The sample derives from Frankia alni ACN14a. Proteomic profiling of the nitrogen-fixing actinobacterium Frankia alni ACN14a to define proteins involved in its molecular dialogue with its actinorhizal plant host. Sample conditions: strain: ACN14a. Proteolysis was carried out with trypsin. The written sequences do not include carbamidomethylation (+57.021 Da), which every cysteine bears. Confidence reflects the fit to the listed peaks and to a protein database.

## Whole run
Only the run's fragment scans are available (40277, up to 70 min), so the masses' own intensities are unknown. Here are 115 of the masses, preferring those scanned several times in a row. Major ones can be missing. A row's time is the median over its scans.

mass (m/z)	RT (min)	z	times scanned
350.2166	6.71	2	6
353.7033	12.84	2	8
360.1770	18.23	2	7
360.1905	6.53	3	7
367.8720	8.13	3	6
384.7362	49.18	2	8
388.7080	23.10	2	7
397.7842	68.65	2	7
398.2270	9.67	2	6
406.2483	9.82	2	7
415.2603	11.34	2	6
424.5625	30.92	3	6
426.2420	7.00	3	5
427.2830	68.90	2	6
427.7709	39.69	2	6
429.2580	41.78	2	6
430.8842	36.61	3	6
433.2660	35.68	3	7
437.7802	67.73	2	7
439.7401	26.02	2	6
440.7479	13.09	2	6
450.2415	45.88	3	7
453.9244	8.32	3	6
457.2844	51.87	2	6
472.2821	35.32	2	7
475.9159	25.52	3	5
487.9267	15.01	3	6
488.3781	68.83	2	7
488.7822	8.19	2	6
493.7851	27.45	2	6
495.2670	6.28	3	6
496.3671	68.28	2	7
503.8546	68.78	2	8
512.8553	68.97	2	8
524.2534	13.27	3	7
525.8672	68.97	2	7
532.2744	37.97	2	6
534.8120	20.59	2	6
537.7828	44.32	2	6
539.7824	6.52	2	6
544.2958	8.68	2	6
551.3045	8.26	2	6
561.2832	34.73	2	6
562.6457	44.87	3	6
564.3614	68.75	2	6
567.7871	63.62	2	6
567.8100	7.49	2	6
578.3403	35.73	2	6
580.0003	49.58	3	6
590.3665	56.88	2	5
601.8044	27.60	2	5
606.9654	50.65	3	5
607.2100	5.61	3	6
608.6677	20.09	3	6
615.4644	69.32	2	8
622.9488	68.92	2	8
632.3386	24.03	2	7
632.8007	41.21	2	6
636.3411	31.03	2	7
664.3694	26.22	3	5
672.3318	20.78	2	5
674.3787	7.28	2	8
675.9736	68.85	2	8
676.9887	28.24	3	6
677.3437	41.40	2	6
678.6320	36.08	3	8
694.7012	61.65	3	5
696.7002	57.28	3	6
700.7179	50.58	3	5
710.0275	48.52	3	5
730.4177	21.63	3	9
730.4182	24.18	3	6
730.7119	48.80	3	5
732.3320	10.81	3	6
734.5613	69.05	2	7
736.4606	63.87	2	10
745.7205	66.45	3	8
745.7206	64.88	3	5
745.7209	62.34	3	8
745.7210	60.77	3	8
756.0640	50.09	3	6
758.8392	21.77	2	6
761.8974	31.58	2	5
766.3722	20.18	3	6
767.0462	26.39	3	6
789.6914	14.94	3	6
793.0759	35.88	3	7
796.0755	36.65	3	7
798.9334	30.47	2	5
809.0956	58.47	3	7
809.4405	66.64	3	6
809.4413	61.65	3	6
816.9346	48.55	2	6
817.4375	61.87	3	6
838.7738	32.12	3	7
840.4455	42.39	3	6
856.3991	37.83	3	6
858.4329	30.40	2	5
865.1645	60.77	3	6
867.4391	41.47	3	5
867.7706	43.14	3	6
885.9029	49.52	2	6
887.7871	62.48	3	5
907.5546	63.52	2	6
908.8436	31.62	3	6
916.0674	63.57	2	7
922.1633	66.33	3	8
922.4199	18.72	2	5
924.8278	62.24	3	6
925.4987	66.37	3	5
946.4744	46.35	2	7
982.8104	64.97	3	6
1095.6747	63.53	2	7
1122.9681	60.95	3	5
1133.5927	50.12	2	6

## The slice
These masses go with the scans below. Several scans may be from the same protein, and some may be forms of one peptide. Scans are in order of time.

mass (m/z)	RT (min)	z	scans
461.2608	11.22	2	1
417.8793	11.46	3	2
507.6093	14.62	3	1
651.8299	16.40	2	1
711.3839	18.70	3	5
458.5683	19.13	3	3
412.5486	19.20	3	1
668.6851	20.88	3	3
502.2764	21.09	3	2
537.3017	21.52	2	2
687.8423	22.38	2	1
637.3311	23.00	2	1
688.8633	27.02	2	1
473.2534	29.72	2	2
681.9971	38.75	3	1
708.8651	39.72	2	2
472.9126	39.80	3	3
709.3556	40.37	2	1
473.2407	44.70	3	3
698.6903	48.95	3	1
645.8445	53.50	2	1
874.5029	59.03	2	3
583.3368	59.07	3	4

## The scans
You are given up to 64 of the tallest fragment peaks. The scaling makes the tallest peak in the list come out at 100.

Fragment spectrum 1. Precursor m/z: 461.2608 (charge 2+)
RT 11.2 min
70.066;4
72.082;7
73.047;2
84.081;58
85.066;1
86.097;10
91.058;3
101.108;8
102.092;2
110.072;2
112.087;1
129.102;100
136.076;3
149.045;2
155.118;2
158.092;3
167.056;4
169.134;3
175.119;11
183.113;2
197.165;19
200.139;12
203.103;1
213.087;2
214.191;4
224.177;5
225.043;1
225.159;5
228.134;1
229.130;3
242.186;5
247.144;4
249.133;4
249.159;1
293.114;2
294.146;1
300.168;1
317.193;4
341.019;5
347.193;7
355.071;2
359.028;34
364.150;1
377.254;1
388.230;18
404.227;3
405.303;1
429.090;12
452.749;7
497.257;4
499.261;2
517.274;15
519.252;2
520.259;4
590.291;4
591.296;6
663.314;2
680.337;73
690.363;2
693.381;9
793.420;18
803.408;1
Call: KIYEAAAR
Confidence in the match: secure, 99%
From: Elongation factor Ts (tsf, Q0RDQ5)
Annotated peaks: 175.119 -> y1 | 317.193 -> y3 | 388.230 -> y4 | 517.274 -> y5 | 680.337 -> y6 | 793.420 -> y7 | 242.186 -> b2 | 158.092 -> y1-NH3 | 229.130 -> y2-NH3 | 300.168 -> y3-NH3 | 499.261 -> y5-H2O | 663.314 -> y6-NH3 | 224.177 -> b2-H2O | 225.159 -> b2-NH3 | 101.108 -> a1 | 214.191 -> a2 | 377.254 -> a3 | 452.749 -> p-NH3^2 | 364.150 -> int(YEA) | 84.081 -> Imm-K-NH3 | 86.097 -> Imm-L/I | 112.087 -> Imm-R-NH3 | 136.076 -> Imm-Y

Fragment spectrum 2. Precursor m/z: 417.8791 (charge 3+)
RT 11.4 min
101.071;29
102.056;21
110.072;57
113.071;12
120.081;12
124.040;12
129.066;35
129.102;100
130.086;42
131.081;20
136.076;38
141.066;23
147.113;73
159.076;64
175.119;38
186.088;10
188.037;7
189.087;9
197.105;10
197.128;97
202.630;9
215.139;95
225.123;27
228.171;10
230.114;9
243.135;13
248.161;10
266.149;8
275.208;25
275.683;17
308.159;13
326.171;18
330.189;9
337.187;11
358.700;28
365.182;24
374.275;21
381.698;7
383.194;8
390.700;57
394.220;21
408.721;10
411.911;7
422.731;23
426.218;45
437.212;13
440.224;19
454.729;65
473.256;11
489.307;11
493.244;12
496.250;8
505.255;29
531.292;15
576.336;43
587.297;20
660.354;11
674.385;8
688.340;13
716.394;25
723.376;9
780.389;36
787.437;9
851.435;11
Call: ELTGAGM(+15.99)SDVKK
Confidence in the match: secure, 99%
From: Elongation factor Ts (tsf, Q0RDQ5)
Annotated peaks: 147.113 -> y1 | 275.208 -> y2 | 374.275 -> y3 | 489.307 -> y4 | 576.336 -> y5 | 723.376 -> y6 | 780.389 -> y7 | 390.700 -> y7^2 | 851.435 -> y8 | 426.218 -> y8^2 | 454.729 -> y9^2 | 505.255 -> y10^2 | 243.135 -> b2 | 129.102 -> y1-H2O | 130.086 -> y1-NH3 | 716.394 -> y7-CH4SO | 358.700 -> y7-CH4SO^2 | 381.698 -> y7-H2O^2 | 787.437 -> y8-CH4SO | 394.220 -> y8-CH4SO^2 | 422.731 -> y9-CH4SO^2 | 473.256 -> y10-CH4SO^2 | 496.250 -> y10-H2O^2 | 225.123 -> b2-H2O | 326.171 -> b3-H2O | 383.194 -> b4-H2O | 102.056 -> a1 | 215.139 -> a2 | 101.071 -> int(GA-CO) | 129.066 -> int(GA) | 131.081 -> int(TG-CO) | 141.066 -> int(TG-H2O) | 159.076 -> int(TG) | 186.088 -> int(GAG) | 228.171 -> int(VK) | 230.114 -> int(TGA)

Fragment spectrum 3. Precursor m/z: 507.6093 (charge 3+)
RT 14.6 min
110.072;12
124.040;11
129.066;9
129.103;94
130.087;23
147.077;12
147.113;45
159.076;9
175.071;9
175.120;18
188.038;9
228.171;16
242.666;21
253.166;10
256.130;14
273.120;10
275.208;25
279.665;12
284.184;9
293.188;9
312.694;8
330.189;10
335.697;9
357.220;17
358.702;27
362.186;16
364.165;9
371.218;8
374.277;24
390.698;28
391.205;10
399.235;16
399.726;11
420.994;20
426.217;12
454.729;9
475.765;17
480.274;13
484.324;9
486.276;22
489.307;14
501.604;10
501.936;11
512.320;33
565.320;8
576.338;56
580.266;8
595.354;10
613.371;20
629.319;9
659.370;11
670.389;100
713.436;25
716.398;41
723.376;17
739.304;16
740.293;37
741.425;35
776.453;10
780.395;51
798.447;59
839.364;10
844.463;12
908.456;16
Against scan 2, the neutral mass is about 269.19 Da heavier. Shared peaks include scan 2's y3, y4, y5, y6, y7, y7^2, y8^2 and y9^2. Moved by the same mass: that scan's b2 to 512.320 (b4 here).
Call: LRELTGAGM(+15.99)SDVKK
Confidence in the match: secure, 99%
From: Elongation factor Ts (tsf, Q0RDQ5)
Annotated peaks: 147.113 -> y1 | 275.208 -> y2 | 374.277 -> y3 | 489.307 -> y4 | 576.338 -> y5 | 723.376 -> y6 | 362.186 -> y6^2 | 780.395 -> y7 | 390.698 -> y7^2 | 426.217 -> y8^2 | 908.456 -> y9 | 454.729 -> y9^2 | 399.235 -> b3 | 512.320 -> b4 | 613.371 -> b5 | 670.389 -> b6 | 335.697 -> b6^2 | 741.425 -> b7 | 371.218 -> b7^2 | 798.447 -> b8 | 399.726 -> b8^2 | 129.103 -> y1-H2O | 130.087 -> y1-NH3 | 279.665 -> y5-H2O^2 | 659.370 -> y6-CH4SO | 330.189 -> y6-CH4SO^2 | 716.398 -> y7-CH4SO | 358.702 -> y7-CH4SO^2 | 253.166 -> b2-NH3 | 595.354 -> b5-H2O | 484.324 -> a4 | 713.436 -> a7 | 486.276 -> p-CH4SO^3 | 501.604 -> p-H2O^3 | 501.936 -> p-NH3^3 | 129.066 -> int(GA) | 159.076 -> int(TG) | 228.171 -> int(VK)

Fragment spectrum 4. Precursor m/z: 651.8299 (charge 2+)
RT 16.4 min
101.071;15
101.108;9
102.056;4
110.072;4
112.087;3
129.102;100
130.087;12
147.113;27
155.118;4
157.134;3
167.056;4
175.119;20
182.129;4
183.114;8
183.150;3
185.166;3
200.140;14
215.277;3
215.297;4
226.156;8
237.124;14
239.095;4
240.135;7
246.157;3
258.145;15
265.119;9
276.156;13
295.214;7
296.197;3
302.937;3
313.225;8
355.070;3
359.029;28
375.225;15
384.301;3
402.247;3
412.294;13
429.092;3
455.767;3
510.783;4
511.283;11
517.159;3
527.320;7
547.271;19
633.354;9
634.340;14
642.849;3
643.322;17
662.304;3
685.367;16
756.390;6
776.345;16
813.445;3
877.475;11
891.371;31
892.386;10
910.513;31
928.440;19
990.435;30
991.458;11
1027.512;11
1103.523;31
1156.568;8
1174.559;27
Call: KALVDNDGDVEK
Confidence in the match: secure, 99%
From: Elongation factor Ts (tsf, Q0RDQ5)
Annotated peaks: 147.113 -> y1 | 276.156 -> y2 | 375.225 -> y3 | 547.271 -> y5 | 662.304 -> y6 | 776.345 -> y7 | 891.371 -> y8 | 990.435 -> y9 | 1103.523 -> y10 | 1174.559 -> y11 | 200.140 -> b2 | 313.225 -> b3 | 412.294 -> b4 | 527.320 -> b5 | 756.390 -> b7 | 928.440 -> b9 | 1027.512 -> b10 | 129.102 -> y1-H2O | 130.087 -> y1-NH3 | 258.145 -> y2-H2O | 182.129 -> b2-H2O | 183.114 -> b2-NH3 | 295.214 -> b3-H2O | 296.197 -> b3-NH3 | 101.108 -> a1 | 384.301 -> a4 | 643.322 -> p-NH3^2 | 102.056 -> Imm-E

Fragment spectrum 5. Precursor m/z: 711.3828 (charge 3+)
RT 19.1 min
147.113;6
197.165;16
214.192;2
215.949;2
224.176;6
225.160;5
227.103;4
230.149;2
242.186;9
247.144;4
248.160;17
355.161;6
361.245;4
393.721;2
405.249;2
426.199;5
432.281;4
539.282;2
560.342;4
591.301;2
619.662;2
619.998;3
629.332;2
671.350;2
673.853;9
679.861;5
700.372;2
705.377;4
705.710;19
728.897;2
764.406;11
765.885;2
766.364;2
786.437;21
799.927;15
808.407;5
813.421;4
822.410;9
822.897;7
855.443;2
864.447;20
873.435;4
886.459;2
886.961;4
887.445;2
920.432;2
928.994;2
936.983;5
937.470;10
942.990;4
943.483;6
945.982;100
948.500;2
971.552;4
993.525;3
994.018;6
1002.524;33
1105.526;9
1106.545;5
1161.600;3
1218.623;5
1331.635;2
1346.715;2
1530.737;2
Call: KIYEAAAREEGKPEQAITK
Confidence in the match: secure, 99%
From: Elongation factor Ts (tsf, Q0RDQ5)
Annotated peaks: 147.113 -> y1 | 248.160 -> y2 | 361.245 -> y3 | 432.281 -> y4 | 560.342 -> y5 | 786.437 -> y7 | 393.721 -> y7^2 | 971.552 -> y9 | 728.897 -> y13^2 | 764.406 -> y14^2 | 799.927 -> y15^2 | 864.447 -> y16^2 | 945.982 -> y17^2 | 1002.524 -> y18^2 | 242.186 -> b2 | 405.249 -> b3 | 1161.600 -> b10 | 1218.623 -> b11 | 1346.715 -> b12 | 673.853 -> b12^2 | 886.459 -> b16^2 | 942.990 -> b17^2 | 993.525 -> b18^2 | 230.149 -> y2-H2O | 855.443 -> y16-H2O^2 | 936.983 -> y17-H2O^2 | 937.470 -> y17-NH3^2 | 994.018 -> y18-NH3^2 | 224.176 -> b2-H2O | 225.160 -> b2-NH3 | 214.192 -> a2 | 705.377 -> p-H2O^3 | 705.710 -> p-NH3^3 | 227.103 -> int(PE) | 355.161 -> int(PEQ) | 426.199 -> int(PEQA) | 539.282 -> int(PEQAI) | 886.961 -> b16^2 13C | 943.483 -> b17^2 13C

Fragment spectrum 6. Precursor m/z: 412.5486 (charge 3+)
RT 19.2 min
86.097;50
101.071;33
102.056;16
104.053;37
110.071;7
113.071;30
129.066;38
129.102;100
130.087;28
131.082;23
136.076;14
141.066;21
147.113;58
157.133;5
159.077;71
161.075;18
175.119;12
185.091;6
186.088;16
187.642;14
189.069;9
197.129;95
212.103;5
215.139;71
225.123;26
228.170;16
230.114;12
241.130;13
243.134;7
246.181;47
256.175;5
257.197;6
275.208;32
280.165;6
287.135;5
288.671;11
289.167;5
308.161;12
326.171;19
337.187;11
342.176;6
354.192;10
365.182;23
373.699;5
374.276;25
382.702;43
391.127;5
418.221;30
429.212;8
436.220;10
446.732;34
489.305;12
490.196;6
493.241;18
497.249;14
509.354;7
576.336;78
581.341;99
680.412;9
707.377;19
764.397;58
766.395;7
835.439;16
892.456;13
Compared with scan 2, this peptide measures about 15.99 Da lighter. Shared peaks include that scan's b2, y1, y2, y3, y4 and y5. Moved by the same mass, divided by the ion's charge: scan 2's y6 to 707.377, y7 to 764.397, y7^2 to 382.702, y8 to 835.439, y8^2 to 418.221.
Call: ELTGAGMSDVKK
Confidence in the match: secure, 99%
From: Elongation factor Ts (tsf, Q0RDQ5)
Annotated peaks: 147.113 -> y1 | 275.208 -> y2 | 374.276 -> y3 | 187.642 -> y3^2 | 489.305 -> y4 | 576.336 -> y5 | 288.671 -> y5^2 | 707.377 -> y6 | 354.192 -> y6^2 | 764.397 -> y7 | 382.702 -> y7^2 | 835.439 -> y8 | 418.221 -> y8^2 | 892.456 -> y9 | 446.732 -> y9^2 | 243.134 -> b2 | 129.102 -> y1-H2O | 130.087 -> y1-NH3 | 257.197 -> y2-H2O | 373.699 -> y7-H2O^2 | 225.123 -> b2-H2O | 326.171 -> b3-H2O | 102.056 -> a1 | 215.139 -> a2 | 101.071 -> int(GA-CO) | 129.066 -> int(GA) | 131.082 -> int(TG-CO) | 141.066 -> int(TG-H2O) | 159.077 -> int(TG) | 161.075 -> int(GM-CO) | 186.088 -> int(GAG) | 189.069 -> int(GM) | 212.103 -> int(TGA-H2O) | 228.170 -> int(VK) | 230.114 -> int(TGA) | 287.135 -> int(TGAG) | 391.127 -> int(GMSD) | 86.097 -> Imm-L/I | 104.053 -> Imm-M

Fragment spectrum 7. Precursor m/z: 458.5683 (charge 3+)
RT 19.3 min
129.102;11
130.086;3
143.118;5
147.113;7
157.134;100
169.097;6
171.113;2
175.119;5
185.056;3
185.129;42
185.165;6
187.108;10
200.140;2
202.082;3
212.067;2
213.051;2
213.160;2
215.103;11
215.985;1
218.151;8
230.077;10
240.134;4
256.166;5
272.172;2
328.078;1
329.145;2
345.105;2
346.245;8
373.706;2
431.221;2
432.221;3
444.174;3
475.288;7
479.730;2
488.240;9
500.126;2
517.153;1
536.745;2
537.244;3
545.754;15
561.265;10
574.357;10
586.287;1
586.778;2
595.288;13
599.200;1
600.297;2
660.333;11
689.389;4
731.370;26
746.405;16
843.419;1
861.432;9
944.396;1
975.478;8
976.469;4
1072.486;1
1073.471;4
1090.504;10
Call: ALVDNDGDVEKAK
Confidence in the match: secure, 99%
From: Elongation factor Ts (tsf, Q0RDQ5)
Annotated peaks: 147.113 -> y1 | 218.151 -> y2 | 346.245 -> y3 | 475.288 -> y4 | 574.357 -> y5 | 689.389 -> y6 | 746.405 -> y7 | 373.706 -> y7^2 | 861.432 -> y8 | 431.221 -> y8^2 | 975.478 -> y9 | 488.240 -> y9^2 | 1090.504 -> y10 | 545.754 -> y10^2 | 595.288 -> y11^2 | 185.129 -> b2 | 129.102 -> y1-H2O | 130.086 -> y1-NH3 | 200.140 -> y2-H2O | 843.419 -> y8-H2O | 479.730 -> y9-NH3^2 | 1072.486 -> y10-H2O | 1073.471 -> y10-NH3 | 536.745 -> y10-H2O^2 | 537.244 -> y10-NH3^2 | 586.287 -> y11-H2O^2 | 586.778 -> y11-NH3^2 | 157.134 -> a2 | 185.165 -> int(LV-CO) | 187.108 -> int(VD-CO) | 202.082 -> int(DN-CO) | 213.160 -> int(LV) | 215.103 -> int(VD) | 230.077 -> int(DN) | 329.145 -> int(VDN) | 345.105 -> int(DND) | 444.174 -> int(VDND)

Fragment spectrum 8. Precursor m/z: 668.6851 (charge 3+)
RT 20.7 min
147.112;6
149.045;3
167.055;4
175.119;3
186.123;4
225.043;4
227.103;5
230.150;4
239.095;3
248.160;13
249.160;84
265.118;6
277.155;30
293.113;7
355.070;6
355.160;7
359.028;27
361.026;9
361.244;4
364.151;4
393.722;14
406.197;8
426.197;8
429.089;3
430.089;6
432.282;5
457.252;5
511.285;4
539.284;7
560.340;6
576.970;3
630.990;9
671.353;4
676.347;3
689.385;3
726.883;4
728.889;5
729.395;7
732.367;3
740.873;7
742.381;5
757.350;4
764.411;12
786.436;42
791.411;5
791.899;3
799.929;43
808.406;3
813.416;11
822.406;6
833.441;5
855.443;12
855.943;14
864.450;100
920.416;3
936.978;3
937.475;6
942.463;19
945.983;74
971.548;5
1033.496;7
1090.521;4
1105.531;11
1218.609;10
Relative to scan 5, the neutral mass is about 128.09 Da lighter. Recurring here: that scan's y7, y7^2, y9, y13^2, y14^2, y15^2, y16^2 and y17^2. Shifted by that mass, divided by the ion's charge: that scan's b3 to 277.155 (b2 here), b10 to 1033.496 (b9 here), b11 to 1090.521 (b10 here), b12 to 1218.609 (b11 here), b16^2 to 822.406 (b15^2 here).
Call: IYEAAAREEGKPEQAITK
Confidence in the match: secure, 99%
From: Elongation factor Ts (tsf, Q0RDQ5)
Annotated peaks: 147.112 -> y1 | 248.160 -> y2 | 361.244 -> y3 | 432.282 -> y4 | 560.340 -> y5 | 689.385 -> y6 | 786.436 -> y7 | 393.722 -> y7^2 | 971.548 -> y9 | 728.889 -> y13^2 | 764.411 -> y14^2 | 799.929 -> y15^2 | 864.450 -> y16^2 | 945.983 -> y17^2 | 630.990 -> y17^3 | 277.155 -> b2 | 406.197 -> b3 | 1033.496 -> b9 | 1090.521 -> b10 | 1218.609 -> b11 | 822.406 -> b15^2 | 230.150 -> y2-H2O | 791.411 -> y15-NH3^2 | 855.443 -> y16-H2O^2 | 855.943 -> y16-NH3^2 | 936.978 -> y17-H2O^2 | 937.475 -> y17-NH3^2 | 249.160 -> a2 | 186.123 -> int(GK) | 227.103 -> int(PE) | 265.118 -> int(YE-CO) | 293.113 -> int(YE) | 355.160 -> int(PEQ) | 364.151 -> int(YEA) | 426.197 -> int(PEQA) | 539.284 -> int(PEQAI) | 729.395 -> y13^2 13C

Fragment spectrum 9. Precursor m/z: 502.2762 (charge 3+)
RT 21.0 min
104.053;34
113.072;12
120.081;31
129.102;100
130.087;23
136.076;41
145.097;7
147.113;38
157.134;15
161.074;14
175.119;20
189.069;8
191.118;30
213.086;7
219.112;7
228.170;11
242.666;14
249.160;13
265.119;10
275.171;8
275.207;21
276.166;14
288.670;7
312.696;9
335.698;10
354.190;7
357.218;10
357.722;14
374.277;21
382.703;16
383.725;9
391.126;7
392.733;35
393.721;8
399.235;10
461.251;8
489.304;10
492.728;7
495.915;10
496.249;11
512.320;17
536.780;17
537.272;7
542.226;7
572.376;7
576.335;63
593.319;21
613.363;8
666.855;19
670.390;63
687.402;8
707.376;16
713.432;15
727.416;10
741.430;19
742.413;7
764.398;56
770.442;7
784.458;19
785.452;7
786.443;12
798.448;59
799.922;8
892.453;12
Relative to scan 3, this peptide measures about 16.00 Da lighter. Recurring here: that scan's b6^2, b7, b8, y1, y2, y3, y4 and y5. Shifted by that mass, divided by the ion's charge: scan 3's y6 to 707.376, y6^2 to 354.190, y7 to 764.398, y7^2 to 382.703, y9 to 892.453.
Call: LRELTGAGMSDVKK
Confidence in the match: secure, 99%
From: Elongation factor Ts (tsf, Q0RDQ5)
Annotated peaks: 147.113 -> y1 | 275.207 -> y2 | 374.277 -> y3 | 489.304 -> y4 | 576.335 -> y5 | 288.670 -> y5^2 | 707.376 -> y6 | 354.190 -> y6^2 | 764.398 -> y7 | 382.703 -> y7^2 | 892.453 -> y9 | 399.235 -> b3 | 512.320 -> b4 | 613.363 -> b5 | 670.390 -> b6 | 335.698 -> b6^2 | 741.430 -> b7 | 798.448 -> b8 | 129.102 -> y1-H2O | 130.087 -> y1-NH3 | 191.118 -> b3-H2O^2 | 713.432 -> a7 | 161.074 -> int(GM-CO) | 189.069 -> int(GM) | 228.170 -> int(VK) | 391.126 -> int(GMSD) | 104.053 -> Imm-M

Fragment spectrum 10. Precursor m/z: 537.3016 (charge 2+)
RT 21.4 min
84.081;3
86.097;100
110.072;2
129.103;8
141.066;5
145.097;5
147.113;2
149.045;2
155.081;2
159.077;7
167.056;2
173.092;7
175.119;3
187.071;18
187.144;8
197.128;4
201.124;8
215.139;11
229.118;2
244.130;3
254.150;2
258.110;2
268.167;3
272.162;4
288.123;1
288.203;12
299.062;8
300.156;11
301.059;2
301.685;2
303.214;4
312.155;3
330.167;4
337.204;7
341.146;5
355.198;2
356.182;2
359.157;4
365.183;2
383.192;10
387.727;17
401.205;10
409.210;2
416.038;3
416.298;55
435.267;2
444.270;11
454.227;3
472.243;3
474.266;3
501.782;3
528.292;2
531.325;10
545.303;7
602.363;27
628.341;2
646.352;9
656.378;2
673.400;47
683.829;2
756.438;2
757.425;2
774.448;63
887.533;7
Call: ADITAADIRK
Confidence in the match: secure, 99%
From: Elongation factor Ts (tsf, Q0RDQ5)
Annotated peaks: 147.113 -> y1 | 303.214 -> y2 | 416.298 -> y3 | 531.325 -> y4 | 602.363 -> y5 | 301.685 -> y5^2 | 673.400 -> y6 | 337.204 -> y6^2 | 774.448 -> y7 | 387.727 -> y7^2 | 887.533 -> y8 | 444.270 -> y8^2 | 501.782 -> y9^2 | 187.071 -> b2 | 300.156 -> b3 | 401.205 -> b4 | 472.243 -> b5 | 129.103 -> y1-H2O | 656.378 -> y6-NH3 | 756.438 -> y7-H2O | 757.425 -> y7-NH3 | 435.267 -> y8-H2O^2 | 383.192 -> b4-H2O | 454.227 -> b5-H2O | 159.077 -> a2 | 272.162 -> a3 | 528.292 -> p-H2O^2 | 145.097 -> int(TA-CO) | 155.081 -> int(TA-H2O) | 173.092 -> int(TA) | 187.144 -> int(IT-CO) | 197.128 -> int(IT-H2O) | 201.124 -> int(DI-CO) | 215.139 -> int(IT) | 229.118 -> int(DI) | 244.130 -> int(TAA) | 258.110 -> int(AAD) | 312.155 -> int(DIT-H2O) | 330.167 -> int(DIT) | 359.157 -> int(TAAD) | 84.081 -> Imm-K-NH3 | 86.097 -> Imm-L/I

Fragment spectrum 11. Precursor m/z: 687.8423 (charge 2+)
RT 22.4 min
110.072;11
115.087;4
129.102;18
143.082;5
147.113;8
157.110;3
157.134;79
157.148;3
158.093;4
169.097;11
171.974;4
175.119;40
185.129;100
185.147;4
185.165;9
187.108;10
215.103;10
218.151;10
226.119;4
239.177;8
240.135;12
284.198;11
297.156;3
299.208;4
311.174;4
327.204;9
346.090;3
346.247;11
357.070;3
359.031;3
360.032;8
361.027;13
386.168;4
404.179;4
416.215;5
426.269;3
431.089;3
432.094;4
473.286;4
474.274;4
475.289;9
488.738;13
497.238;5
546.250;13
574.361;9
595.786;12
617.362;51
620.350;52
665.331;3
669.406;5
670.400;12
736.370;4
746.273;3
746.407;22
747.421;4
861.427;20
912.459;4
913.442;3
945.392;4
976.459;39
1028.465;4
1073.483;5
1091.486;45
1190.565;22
Relative to scan 7, the neutral mass is about 0.99 Da heavier. Shared peaks include that scan's b2, y1, y2, y3, y4, y5, y7 and y8. Shifted by that mass, divided by the ion's charge: that scan's y9 to 976.459, y9^2 to 488.738, y10 to 1091.486, y10^2 to 546.250, y11^2 to 595.786.
Call: ALVDN(+0.98)DGDVEKAK
Confidence in the match: secure, 99%
From: Elongation factor Ts (tsf, Q0RDQ5)
Annotated peaks: 147.113 -> y1 | 218.151 -> y2 | 346.247 -> y3 | 475.289 -> y4 | 574.361 -> y5 | 746.407 -> y7 | 861.427 -> y8 | 976.459 -> y9 | 488.738 -> y9^2 | 1091.486 -> y10 | 546.250 -> y10^2 | 1190.565 -> y11 | 595.786 -> y11^2 | 185.129 -> b2 | 284.198 -> b3 | 129.102 -> y1-H2O | 1073.483 -> y10-H2O | 157.134 -> a2 | 187.108 -> int(VD-CO) | 215.103 -> int(VD) | 346.090 -> int(DN(+0.98)D)

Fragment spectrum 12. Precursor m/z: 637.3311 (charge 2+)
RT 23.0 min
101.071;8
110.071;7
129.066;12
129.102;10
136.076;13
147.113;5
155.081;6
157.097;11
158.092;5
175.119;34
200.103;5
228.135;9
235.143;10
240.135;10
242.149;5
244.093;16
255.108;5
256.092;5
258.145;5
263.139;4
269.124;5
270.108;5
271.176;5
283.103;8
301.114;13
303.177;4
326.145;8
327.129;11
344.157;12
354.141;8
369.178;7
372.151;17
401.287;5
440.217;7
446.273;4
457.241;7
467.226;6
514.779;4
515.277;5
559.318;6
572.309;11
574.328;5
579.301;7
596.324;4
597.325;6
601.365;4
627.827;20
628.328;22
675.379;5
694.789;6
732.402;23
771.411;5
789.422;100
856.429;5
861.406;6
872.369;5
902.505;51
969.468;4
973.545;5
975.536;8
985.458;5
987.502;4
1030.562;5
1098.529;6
Call: AGDGALGGTQTAVR
Confidence in the match: secure, 99%
From: AAA domain-containing protein (FRAAL6830, Q0RAT7)
Annotated peaks: 175.119 -> y1 | 446.273 -> y4 | 574.328 -> y5 | 675.379 -> y6 | 732.402 -> y7 | 789.422 -> y8 | 902.505 -> y9 | 973.545 -> y10 | 1030.562 -> y11 | 129.066 -> b2 | 244.093 -> b3 | 301.114 -> b4 | 372.151 -> b5 | 158.092 -> y1-NH3 | 771.411 -> y8-H2O | 283.103 -> b4-H2O | 354.141 -> b5-H2O | 467.226 -> b6-H2O | 101.071 -> a2 | 344.157 -> a5 | 628.328 -> p-H2O^2 | 228.135 -> int(LGG) | 242.149 -> int(GAL)

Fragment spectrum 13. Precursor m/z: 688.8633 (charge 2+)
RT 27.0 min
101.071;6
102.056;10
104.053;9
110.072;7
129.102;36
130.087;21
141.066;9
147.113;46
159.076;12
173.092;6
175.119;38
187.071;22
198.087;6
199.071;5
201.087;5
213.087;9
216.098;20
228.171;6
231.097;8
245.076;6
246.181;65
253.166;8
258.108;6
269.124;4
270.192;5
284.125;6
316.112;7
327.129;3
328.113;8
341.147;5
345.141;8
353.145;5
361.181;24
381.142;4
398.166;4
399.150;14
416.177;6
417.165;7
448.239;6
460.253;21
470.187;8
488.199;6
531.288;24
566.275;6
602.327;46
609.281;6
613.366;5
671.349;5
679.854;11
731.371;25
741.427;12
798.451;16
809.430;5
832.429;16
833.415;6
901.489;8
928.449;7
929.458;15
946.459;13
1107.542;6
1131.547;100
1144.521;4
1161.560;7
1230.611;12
Against scan 9, this peptide measures about 128.09 Da lighter. Recurring here: that scan's b5, b7, b8 and y1. Moved by the same mass: scan 9's y3 to 246.181 (y2 here), y5 to 448.239 (y4 here).
Call: LRELTGAGMSDVK
Confidence in the match: secure, 99%
From: Elongation factor Ts (tsf, Q0RDQ5)
Annotated peaks: 147.113 -> y1 | 246.181 -> y2 | 448.239 -> y4 | 1107.542 -> y11 | 270.192 -> b2 | 613.366 -> b5 | 741.427 -> b7 | 798.451 -> b8 | 1131.547 -> b11 | 566.275 -> b11^2 | 1230.611 -> b12 | 129.102 -> y1-H2O | 130.087 -> y1-NH3 | 228.171 -> y2-H2O | 253.166 -> b2-NH3 | 679.854 -> p-H2O^2 | 102.056 -> Imm-E | 104.053 -> Imm-M

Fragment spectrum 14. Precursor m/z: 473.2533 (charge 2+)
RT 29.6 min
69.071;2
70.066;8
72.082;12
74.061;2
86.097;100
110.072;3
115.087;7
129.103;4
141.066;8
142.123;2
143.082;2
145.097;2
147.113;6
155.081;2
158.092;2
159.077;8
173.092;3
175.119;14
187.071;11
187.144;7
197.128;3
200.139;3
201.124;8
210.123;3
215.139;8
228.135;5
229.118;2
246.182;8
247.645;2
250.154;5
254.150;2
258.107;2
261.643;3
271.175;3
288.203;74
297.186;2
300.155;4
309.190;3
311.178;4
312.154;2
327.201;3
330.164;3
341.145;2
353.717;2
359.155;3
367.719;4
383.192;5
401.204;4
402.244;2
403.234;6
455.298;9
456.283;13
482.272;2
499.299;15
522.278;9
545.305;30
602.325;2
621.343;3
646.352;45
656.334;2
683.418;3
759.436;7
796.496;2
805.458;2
Against scan 10, the neutral mass is about 128.10 Da lighter. The peaks in common include scan 10's b2, b3 and b4. Shifted by that mass: that scan's y2 to 175.119 (y1 here), y3 to 288.203 (y2 here), y4 to 403.234 (y3 here), y6 to 545.305 (y5 here), y7 to 646.352 (y6 here).
Call: ADITAADIR
Confidence in the match: secure, 99%
From: Elongation factor Ts (tsf, Q0RDQ5)
Annotated peaks: 175.119 -> y1 | 288.203 -> y2 | 403.234 -> y3 | 545.305 -> y5 | 646.352 -> y6 | 759.436 -> y7 | 187.071 -> b2 | 300.155 -> b3 | 401.204 -> b4 | 158.092 -> y1-NH3 | 271.175 -> y2-NH3 | 383.192 -> b4-H2O | 159.077 -> a2 | 115.087 -> int(AA-CO) | 143.082 -> int(AA) | 145.097 -> int(TA-CO) | 155.081 -> int(TA-H2O) | 173.092 -> int(TA) | 187.144 -> int(IT-CO) | 197.128 -> int(IT-H2O) | 201.124 -> int(DI-CO) | 215.139 -> int(IT) | 229.118 -> int(DI) | 258.107 -> int(AAD) | 312.154 -> int(DIT-H2O) | 330.164 -> int(DIT) | 359.155 -> int(TAAD) | 74.061 -> Imm-T | 86.097 -> Imm-L/I

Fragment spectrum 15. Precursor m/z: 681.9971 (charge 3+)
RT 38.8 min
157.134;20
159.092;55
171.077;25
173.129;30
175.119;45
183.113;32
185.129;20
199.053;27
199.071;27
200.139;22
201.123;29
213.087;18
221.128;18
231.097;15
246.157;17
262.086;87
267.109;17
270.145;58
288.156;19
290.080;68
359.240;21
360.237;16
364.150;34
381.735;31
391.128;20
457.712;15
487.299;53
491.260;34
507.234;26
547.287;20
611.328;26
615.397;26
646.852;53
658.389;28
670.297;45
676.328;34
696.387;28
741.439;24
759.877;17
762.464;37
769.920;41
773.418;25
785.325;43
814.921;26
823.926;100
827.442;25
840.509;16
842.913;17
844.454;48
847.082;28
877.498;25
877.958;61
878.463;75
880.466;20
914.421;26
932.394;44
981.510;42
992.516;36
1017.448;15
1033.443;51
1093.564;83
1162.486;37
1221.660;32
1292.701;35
Call: CETDFVAKTDDFKQLAR
Confidence in the match: secure, 99%
From: Elongation factor Ts (tsf, Q0RDQ5)
Annotated peaks: 175.119 -> y1 | 246.157 -> y2 | 359.240 -> y3 | 487.299 -> y4 | 615.397 -> y5 | 762.464 -> y6 | 381.735 -> y6^2 | 992.516 -> y8 | 1093.564 -> y9 | 547.287 -> y9^2 | 1221.660 -> y10 | 611.328 -> y10^2 | 1292.701 -> y11 | 646.852 -> y11^2 | 696.387 -> y12^2 | 769.920 -> y13^2 | 827.442 -> y14^2 | 877.958 -> y15^2 | 290.080 -> b2 | 391.128 -> b3 | 262.086 -> a2 | 676.328 -> p-NH3^3 | 157.134 -> int(LA-CO) | 185.129 -> int(LA) | 200.139 -> int(AK) | 213.087 -> int(ET-H2O) | 231.097 -> int(ET) | 364.150 -> int(TDF) | 878.463 -> y15^2 13C

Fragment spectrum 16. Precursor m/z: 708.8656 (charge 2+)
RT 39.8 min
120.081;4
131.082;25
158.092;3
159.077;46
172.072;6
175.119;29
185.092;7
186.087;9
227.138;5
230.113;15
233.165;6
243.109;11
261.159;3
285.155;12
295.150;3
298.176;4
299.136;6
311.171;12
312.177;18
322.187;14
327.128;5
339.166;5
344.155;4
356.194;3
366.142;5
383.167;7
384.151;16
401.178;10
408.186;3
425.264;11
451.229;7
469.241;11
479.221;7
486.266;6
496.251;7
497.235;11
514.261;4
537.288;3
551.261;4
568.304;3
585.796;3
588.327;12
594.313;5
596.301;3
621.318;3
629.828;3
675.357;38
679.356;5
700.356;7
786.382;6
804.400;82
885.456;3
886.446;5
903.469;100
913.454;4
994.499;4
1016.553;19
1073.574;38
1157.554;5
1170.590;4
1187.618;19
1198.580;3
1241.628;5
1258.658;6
Call: SAANGLVESYLHR
Confidence in the match: secure, 99%
From: Elongation factor Ts (tsf, Q0RDQ5)
Annotated peaks: 175.119 -> y1 | 312.177 -> y2 | 425.264 -> y3 | 588.327 -> y4 | 675.357 -> y5 | 804.400 -> y6 | 903.469 -> y7 | 1016.553 -> y8 | 1073.574 -> y9 | 537.288 -> y9^2 | 1187.618 -> y10 | 594.313 -> y10^2 | 1258.658 -> y11 | 629.828 -> y11^2 | 159.077 -> b2 | 230.113 -> b3 | 344.155 -> b4 | 401.178 -> b5 | 514.261 -> b6 | 158.092 -> y1-NH3 | 295.150 -> y2-NH3 | 786.382 -> y6-H2O | 885.456 -> y7-H2O | 886.446 -> y7-NH3 | 1170.590 -> y10-NH3 | 585.796 -> y10-NH3^2 | 1241.628 -> y11-NH3 | 621.318 -> y11-NH3^2 | 327.128 -> b4-NH3 | 383.167 -> b5-H2O | 384.151 -> b5-NH3 | 496.251 -> b6-H2O | 497.235 -> b6-NH3 | 596.301 -> b7-NH3 | 131.082 -> a2 | 486.266 -> a6 | 700.356 -> p-NH3^2 | 172.072 -> int(NG) | 186.087 -> int(AN) | 243.109 -> int(ANG) | 285.155 -> int(NGL) | 356.194 -> int(ANGL)

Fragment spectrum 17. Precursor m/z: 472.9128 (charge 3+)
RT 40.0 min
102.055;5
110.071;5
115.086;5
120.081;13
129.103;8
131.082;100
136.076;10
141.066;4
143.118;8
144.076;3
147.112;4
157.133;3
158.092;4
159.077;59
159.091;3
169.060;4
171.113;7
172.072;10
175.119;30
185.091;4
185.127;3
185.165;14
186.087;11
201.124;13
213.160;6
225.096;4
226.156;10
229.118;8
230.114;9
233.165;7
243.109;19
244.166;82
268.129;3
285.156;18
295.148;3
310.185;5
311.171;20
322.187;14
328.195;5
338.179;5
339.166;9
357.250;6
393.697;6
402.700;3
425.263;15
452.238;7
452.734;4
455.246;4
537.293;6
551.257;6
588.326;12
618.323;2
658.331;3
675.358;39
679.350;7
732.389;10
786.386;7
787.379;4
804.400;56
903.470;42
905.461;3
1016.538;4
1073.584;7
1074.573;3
The same neutral mass as scan 16, at another charge and at about the same time. Recurring here: that scan's y1, y3, y4, y5, y6, y7, y9 and y9^2.
Call: SAANGLVESYLHR
Confidence in the match: secure, 99%
From: Elongation factor Ts (tsf, Q0RDQ5)
Annotated peaks: 175.119 -> y1 | 425.263 -> y3 | 588.326 -> y4 | 675.358 -> y5 | 338.179 -> y5^2 | 804.400 -> y6 | 402.700 -> y6^2 | 903.470 -> y7 | 452.238 -> y7^2 | 1073.584 -> y9 | 537.293 -> y9^2 | 159.077 -> b2 | 230.114 -> b3 | 158.092 -> y1-NH3 | 295.148 -> y2-NH3 | 658.331 -> y5-NH3 | 786.386 -> y6-H2O | 787.379 -> y6-NH3 | 393.697 -> y6-H2O^2 | 141.066 -> b2-H2O | 131.082 -> a2 | 143.118 -> int(GL-CO) | 144.076 -> int(NG-CO) | 171.113 -> int(GL) | 172.072 -> int(NG) | 185.165 -> int(LV-CO) | 186.087 -> int(AN) | 201.124 -> int(VE-CO) | 213.160 -> int(LV) | 229.118 -> int(VE) | 243.109 -> int(ANG) | 285.156 -> int(NGL) | 102.055 -> Imm-E | 110.071 -> Imm-H | 136.076 -> Imm-Y

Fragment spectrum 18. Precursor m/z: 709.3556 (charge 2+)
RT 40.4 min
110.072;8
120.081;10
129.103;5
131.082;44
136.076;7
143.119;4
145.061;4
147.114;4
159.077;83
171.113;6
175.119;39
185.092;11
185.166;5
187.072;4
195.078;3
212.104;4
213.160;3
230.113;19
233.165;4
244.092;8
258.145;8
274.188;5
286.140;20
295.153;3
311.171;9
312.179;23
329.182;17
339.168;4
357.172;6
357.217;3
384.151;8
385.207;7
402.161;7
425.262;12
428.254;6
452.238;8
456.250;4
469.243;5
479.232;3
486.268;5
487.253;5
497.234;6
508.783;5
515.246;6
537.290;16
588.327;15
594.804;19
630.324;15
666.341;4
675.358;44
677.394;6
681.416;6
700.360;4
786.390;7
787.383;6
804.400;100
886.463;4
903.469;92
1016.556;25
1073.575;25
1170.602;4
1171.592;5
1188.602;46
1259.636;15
Against scan 16, the neutral mass is about 0.98 Da heavier. Recurring here: scan 16's y3, y4, y5, y6, y7, y8, y9 and y9^2. Moved by the same mass, divided by the ion's charge: that scan's b5 to 402.161, b6 to 515.246, y10 to 1188.602, y10^2 to 594.804, y11 to 1259.636.
Call: SAAN(+0.98)GLVESYLHR
Confidence in the match: secure, 99%
From: Elongation factor Ts (tsf, Q0RDQ5)
Annotated peaks: 175.119 -> y1 | 312.179 -> y2 | 425.262 -> y3 | 588.327 -> y4 | 675.358 -> y5 | 804.400 -> y6 | 903.469 -> y7 | 452.238 -> y7^2 | 1016.556 -> y8 | 508.783 -> y8^2 | 1073.575 -> y9 | 537.290 -> y9^2 | 1188.602 -> y10 | 594.804 -> y10^2 | 1259.636 -> y11 | 630.324 -> y11^2 | 159.077 -> b2 | 230.113 -> b3 | 402.161 -> b5 | 515.246 -> b6 | 295.153 -> y2-NH3 | 786.390 -> y6-H2O | 1170.602 -> y10-H2O | 212.104 -> b3-H2O | 384.151 -> b5-H2O | 497.234 -> b6-H2O | 131.082 -> a2 | 487.253 -> a6 | 143.119 -> int(GL-CO) | 171.113 -> int(GL) | 185.166 -> int(LV-CO) | 187.072 -> int(AN(+0.98)) | 213.160 -> int(LV) | 244.092 -> int(AN(+0.98)G) | 286.140 -> int(N(+0.98)GL) | 385.207 -> int(N(+0.98)GLV) | 110.072 -> Imm-H | 136.076 -> Imm-Y

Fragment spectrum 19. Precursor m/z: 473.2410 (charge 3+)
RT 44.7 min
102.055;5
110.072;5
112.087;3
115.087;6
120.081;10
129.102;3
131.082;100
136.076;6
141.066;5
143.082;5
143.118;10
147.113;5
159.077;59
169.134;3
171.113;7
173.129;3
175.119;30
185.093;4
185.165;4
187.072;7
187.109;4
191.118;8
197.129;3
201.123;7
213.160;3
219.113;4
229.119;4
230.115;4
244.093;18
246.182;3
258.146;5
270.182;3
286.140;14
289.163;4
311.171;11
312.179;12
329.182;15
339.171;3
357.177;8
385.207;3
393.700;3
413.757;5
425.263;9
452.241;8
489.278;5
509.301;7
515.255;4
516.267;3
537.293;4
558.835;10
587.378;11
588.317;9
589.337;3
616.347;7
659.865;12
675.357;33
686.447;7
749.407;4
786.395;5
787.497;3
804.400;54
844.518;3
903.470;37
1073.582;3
Same neutral mass as scan 18, in a different charge state, but 4 min later. Recurring here: that scan's y2, y3, y5, y6, y7, y7^2, y9 and y9^2.
Call: SAAN(+0.98)GLVESYLHR
Confidence in the match: secure, 99%
From: Elongation factor Ts (tsf, Q0RDQ5)
Annotated peaks: 175.119 -> y1 | 312.179 -> y2 | 425.263 -> y3 | 675.357 -> y5 | 804.400 -> y6 | 903.470 -> y7 | 452.241 -> y7^2 | 1073.582 -> y9 | 537.293 -> y9^2 | 159.077 -> b2 | 230.115 -> b3 | 515.255 -> b6 | 329.182 -> y5-H2O^2 | 786.395 -> y6-H2O | 393.700 -> y6-H2O^2 | 141.066 -> b2-H2O | 131.082 -> a2 | 115.087 -> int(AA-CO) | 143.082 -> int(AA) | 143.118 -> int(GL-CO) | 171.113 -> int(GL) | 185.165 -> int(LV-CO) | 187.072 -> int(AN(+0.98)) | 201.123 -> int(VE-CO) | 213.160 -> int(LV) | 229.119 -> int(VE) | 244.093 -> int(AN(+0.98)G) | 270.182 -> int(GLV) | 286.140 -> int(N(+0.98)GL) | 357.177 -> int(AN(+0.98)GL) | 385.207 -> int(N(+0.98)GLV) | 102.055 -> Imm-E | 110.072 -> Imm-H | 112.087 -> Imm-R-NH3 | 136.076 -> Imm-Y

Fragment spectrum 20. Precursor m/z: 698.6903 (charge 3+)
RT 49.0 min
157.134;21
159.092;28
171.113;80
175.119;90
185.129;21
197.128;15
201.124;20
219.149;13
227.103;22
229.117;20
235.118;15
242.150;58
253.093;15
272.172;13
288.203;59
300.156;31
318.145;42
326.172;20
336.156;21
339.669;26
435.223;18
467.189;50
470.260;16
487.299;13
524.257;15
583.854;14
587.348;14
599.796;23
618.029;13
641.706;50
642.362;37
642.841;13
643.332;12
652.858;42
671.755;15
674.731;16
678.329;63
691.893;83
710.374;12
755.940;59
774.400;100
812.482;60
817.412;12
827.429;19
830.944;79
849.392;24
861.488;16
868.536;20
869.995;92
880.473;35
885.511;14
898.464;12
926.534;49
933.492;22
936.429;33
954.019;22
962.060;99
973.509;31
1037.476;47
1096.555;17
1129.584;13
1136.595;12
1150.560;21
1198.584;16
Call: IPEVFATSVLTSGNPGPHDR
Confidence in the match: probable, 90%
From: AAA domain-containing protein (FRAAL6830, Q0RAT7)
Annotated peaks: 175.119 -> y1 | 524.257 -> y4 | 678.329 -> y6 | 339.669 -> y6^2 | 849.392 -> y8 | 936.429 -> y9 | 1037.476 -> y10 | 1150.560 -> y11 | 827.429 -> b8-H2O

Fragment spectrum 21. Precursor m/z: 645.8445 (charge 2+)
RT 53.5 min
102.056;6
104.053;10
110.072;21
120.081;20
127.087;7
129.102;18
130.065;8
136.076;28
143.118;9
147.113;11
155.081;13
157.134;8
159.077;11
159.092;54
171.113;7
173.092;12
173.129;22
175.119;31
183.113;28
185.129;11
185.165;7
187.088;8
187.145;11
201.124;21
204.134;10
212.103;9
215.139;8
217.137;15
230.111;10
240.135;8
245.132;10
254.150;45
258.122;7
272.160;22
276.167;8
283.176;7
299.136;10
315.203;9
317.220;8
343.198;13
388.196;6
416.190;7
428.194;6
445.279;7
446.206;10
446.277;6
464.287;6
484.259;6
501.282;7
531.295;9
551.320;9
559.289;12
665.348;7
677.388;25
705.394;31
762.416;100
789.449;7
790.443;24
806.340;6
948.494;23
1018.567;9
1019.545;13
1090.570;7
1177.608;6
Call: LSAAWPNSFLGK
Confidence in the match: secure, 99%
From: AAA domain-containing protein (FRAAL6830, Q0RAT7)
Annotated peaks: 147.113 -> y1 | 204.134 -> y2 | 317.220 -> y3 | 464.287 -> y4 | 551.320 -> y5 | 762.416 -> y7 | 948.494 -> y8 | 1019.545 -> y9 | 1090.570 -> y10 | 1177.608 -> y11 | 201.124 -> b2 | 272.160 -> b3 | 343.198 -> b4 | 129.102 -> y1-H2O | 446.277 -> y4-H2O | 183.113 -> b2-H2O | 254.150 -> b3-H2O | 173.129 -> a2 | 315.203 -> a4 | 143.118 -> int(LG-CO) | 159.077 -> int(SA) | 171.113 -> int(LG) | 212.103 -> int(PN) | 258.122 -> int(AW) | 299.136 -> int(PNS) | 446.206 -> int(PNSF) | 559.289 -> int(PNSFL) | 120.081 -> Imm-F | 159.092 -> Imm-W

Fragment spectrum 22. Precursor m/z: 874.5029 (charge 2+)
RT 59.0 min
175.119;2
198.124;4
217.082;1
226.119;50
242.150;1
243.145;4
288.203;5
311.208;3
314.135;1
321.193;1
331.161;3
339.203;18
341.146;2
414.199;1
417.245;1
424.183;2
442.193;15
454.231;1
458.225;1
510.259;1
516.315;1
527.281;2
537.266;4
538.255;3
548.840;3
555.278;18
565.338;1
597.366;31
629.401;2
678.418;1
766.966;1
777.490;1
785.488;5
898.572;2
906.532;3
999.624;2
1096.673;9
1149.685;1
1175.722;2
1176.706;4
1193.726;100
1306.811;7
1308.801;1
Call: TDPQLPPTLGVLVELR
Confidence in the match: secure, 99%
From: Elongation factor Ts (tsf, Q0RDQ5)
Annotated peaks: 175.119 -> y1 | 288.203 -> y2 | 417.245 -> y3 | 516.315 -> y4 | 629.401 -> y5 | 785.488 -> y7 | 898.572 -> y8 | 999.624 -> y9 | 1096.673 -> y10 | 548.840 -> y10^2 | 1193.726 -> y11 | 597.366 -> y11^2 | 1306.811 -> y12 | 217.082 -> b2 | 314.135 -> b3 | 442.193 -> b4 | 555.278 -> b5 | 1175.722 -> y11-H2O | 1176.706 -> y11-NH3 | 424.183 -> b4-H2O | 537.266 -> b5-H2O | 538.255 -> b5-NH3 | 414.199 -> a4 | 527.281 -> a5 | 198.124 -> int(PQ-CO) | 226.119 -> int(PQ) | 242.150 -> int(QL) | 339.203 -> int(PQL) | 341.146 -> int(DPQ) | 454.231 -> int(DPQL) | 565.338 -> int(PPTLGV)

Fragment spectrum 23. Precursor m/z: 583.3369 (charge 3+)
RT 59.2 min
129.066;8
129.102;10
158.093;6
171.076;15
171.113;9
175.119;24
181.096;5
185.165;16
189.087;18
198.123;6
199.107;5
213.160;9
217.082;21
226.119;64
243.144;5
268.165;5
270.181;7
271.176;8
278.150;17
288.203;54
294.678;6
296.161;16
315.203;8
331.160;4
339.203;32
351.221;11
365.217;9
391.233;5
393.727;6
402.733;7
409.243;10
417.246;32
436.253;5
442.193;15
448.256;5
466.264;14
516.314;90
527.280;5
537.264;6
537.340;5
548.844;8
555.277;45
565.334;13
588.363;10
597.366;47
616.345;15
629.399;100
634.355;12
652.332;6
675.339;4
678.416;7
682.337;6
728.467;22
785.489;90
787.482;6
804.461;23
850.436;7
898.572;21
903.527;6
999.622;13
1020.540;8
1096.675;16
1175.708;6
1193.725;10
The same neutral mass as scan 22, in a different charge state and at about the same time. Recurring here: scan 22's y5, y7, y8, y9, y10, y10^2, y11 and y11^2.
Call: TDPQLPPTLGVLVELR
Confidence in the match: secure, 99%
From: Elongation factor Ts (tsf, Q0RDQ5)
Annotated peaks: 175.119 -> y1 | 288.203 -> y2 | 417.246 -> y3 | 516.314 -> y4 | 629.399 -> y5 | 315.203 -> y5^2 | 728.467 -> y6 | 785.489 -> y7 | 898.572 -> y8 | 999.622 -> y9 | 1096.675 -> y10 | 548.844 -> y10^2 | 1193.725 -> y11 | 597.366 -> y11^2 | 217.082 -> b2 | 442.193 -> b4 | 555.277 -> b5 | 652.332 -> b6 | 850.436 -> b8 | 1020.540 -> b10 | 158.093 -> y1-NH3 | 271.176 -> y2-NH3 | 1175.708 -> y11-H2O | 588.363 -> y11-H2O^2 | 537.264 -> b5-H2O | 189.087 -> a2 | 527.280 -> a5 | 171.113 -> int(LG) | 181.096 -> int(PT-H2O) | 185.165 -> int(VL-CO) | 198.123 -> int(PQ-CO) | 199.107 -> int(PT) | 213.160 -> int(VL) | 226.119 -> int(PQ) | 270.181 -> int(LGV) | 278.150 -> int(PPT-H2O) | 296.161 -> int(PPT) | 339.203 -> int(PQL) | 409.243 -> int(LPPT) | 436.253 -> int(PQLP) | 466.264 -> int(PPTLG) | 565.334 -> int(PPTLGV) | 634.355 -> int(PQLPPT)

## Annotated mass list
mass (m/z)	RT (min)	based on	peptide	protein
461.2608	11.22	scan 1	KIYEAAAR	tsf
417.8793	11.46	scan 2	ELTGAGM(+15.99)SDVKK	tsf
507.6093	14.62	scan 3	LRELTGAGM(+15.99)SDVKK	tsf
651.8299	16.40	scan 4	KALVDNDGDVEK	tsf
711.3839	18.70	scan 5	KIYEAAAREEGKPEQAITK	tsf
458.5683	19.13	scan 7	ALVDNDGDVEKAK	tsf
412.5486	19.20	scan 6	ELTGAGMSDVKK	tsf
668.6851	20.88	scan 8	IYEAAAREEGKPEQAITK	tsf
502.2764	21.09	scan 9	LRELTGAGMSDVKK	tsf
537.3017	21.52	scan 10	ADITAADIRK	tsf
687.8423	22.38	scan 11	ALVDN(+0.98)DGDVEKAK	tsf
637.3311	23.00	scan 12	AGDGALGGTQTAVR	AAA domain-containing protein (Q0RAT7)
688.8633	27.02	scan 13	LRELTGAGMSDVK	tsf
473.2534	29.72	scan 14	ADITAADIR	tsf
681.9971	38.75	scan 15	CETDFVAKTDDFKQLAR	tsf
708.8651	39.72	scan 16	SAANGLVESYLHR	tsf
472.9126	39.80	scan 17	SAANGLVESYLHR	tsf
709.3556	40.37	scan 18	SAAN(+0.98)GLVESYLHR	tsf
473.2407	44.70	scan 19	SAAN(+0.98)GLVESYLHR	tsf
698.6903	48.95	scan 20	IPEVFATSVLTSGNPGPHDR	AAA domain-containing protein (Q0RAT7)
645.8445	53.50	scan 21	LSAAWPNSFLGK	AAA domain-containing protein (Q0RAT7)
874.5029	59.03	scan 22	TDPQLPPTLGVLVELR	tsf
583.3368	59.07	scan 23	TDPQLPPTLGVLVELR	tsf

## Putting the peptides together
- Scans 1, 2, 3, 4, 5, 6, 7, 8, 9, 10, 11, 13, 14, 15, 16, 17, 18, 19, 22 and 23: 13 peptides of Elongation factor Ts (tsf, Q0RDQ5). These scans cover residues 2-38, 56-101 and 130-148 of its 204 residues.
- Scans 12, 20 and 21: 3 peptides of AAA domain-containing protein (FRAAL6830, Q0RAT7). These scans cover residues 130-141, 265-284 and 313-326 of its 353 residues.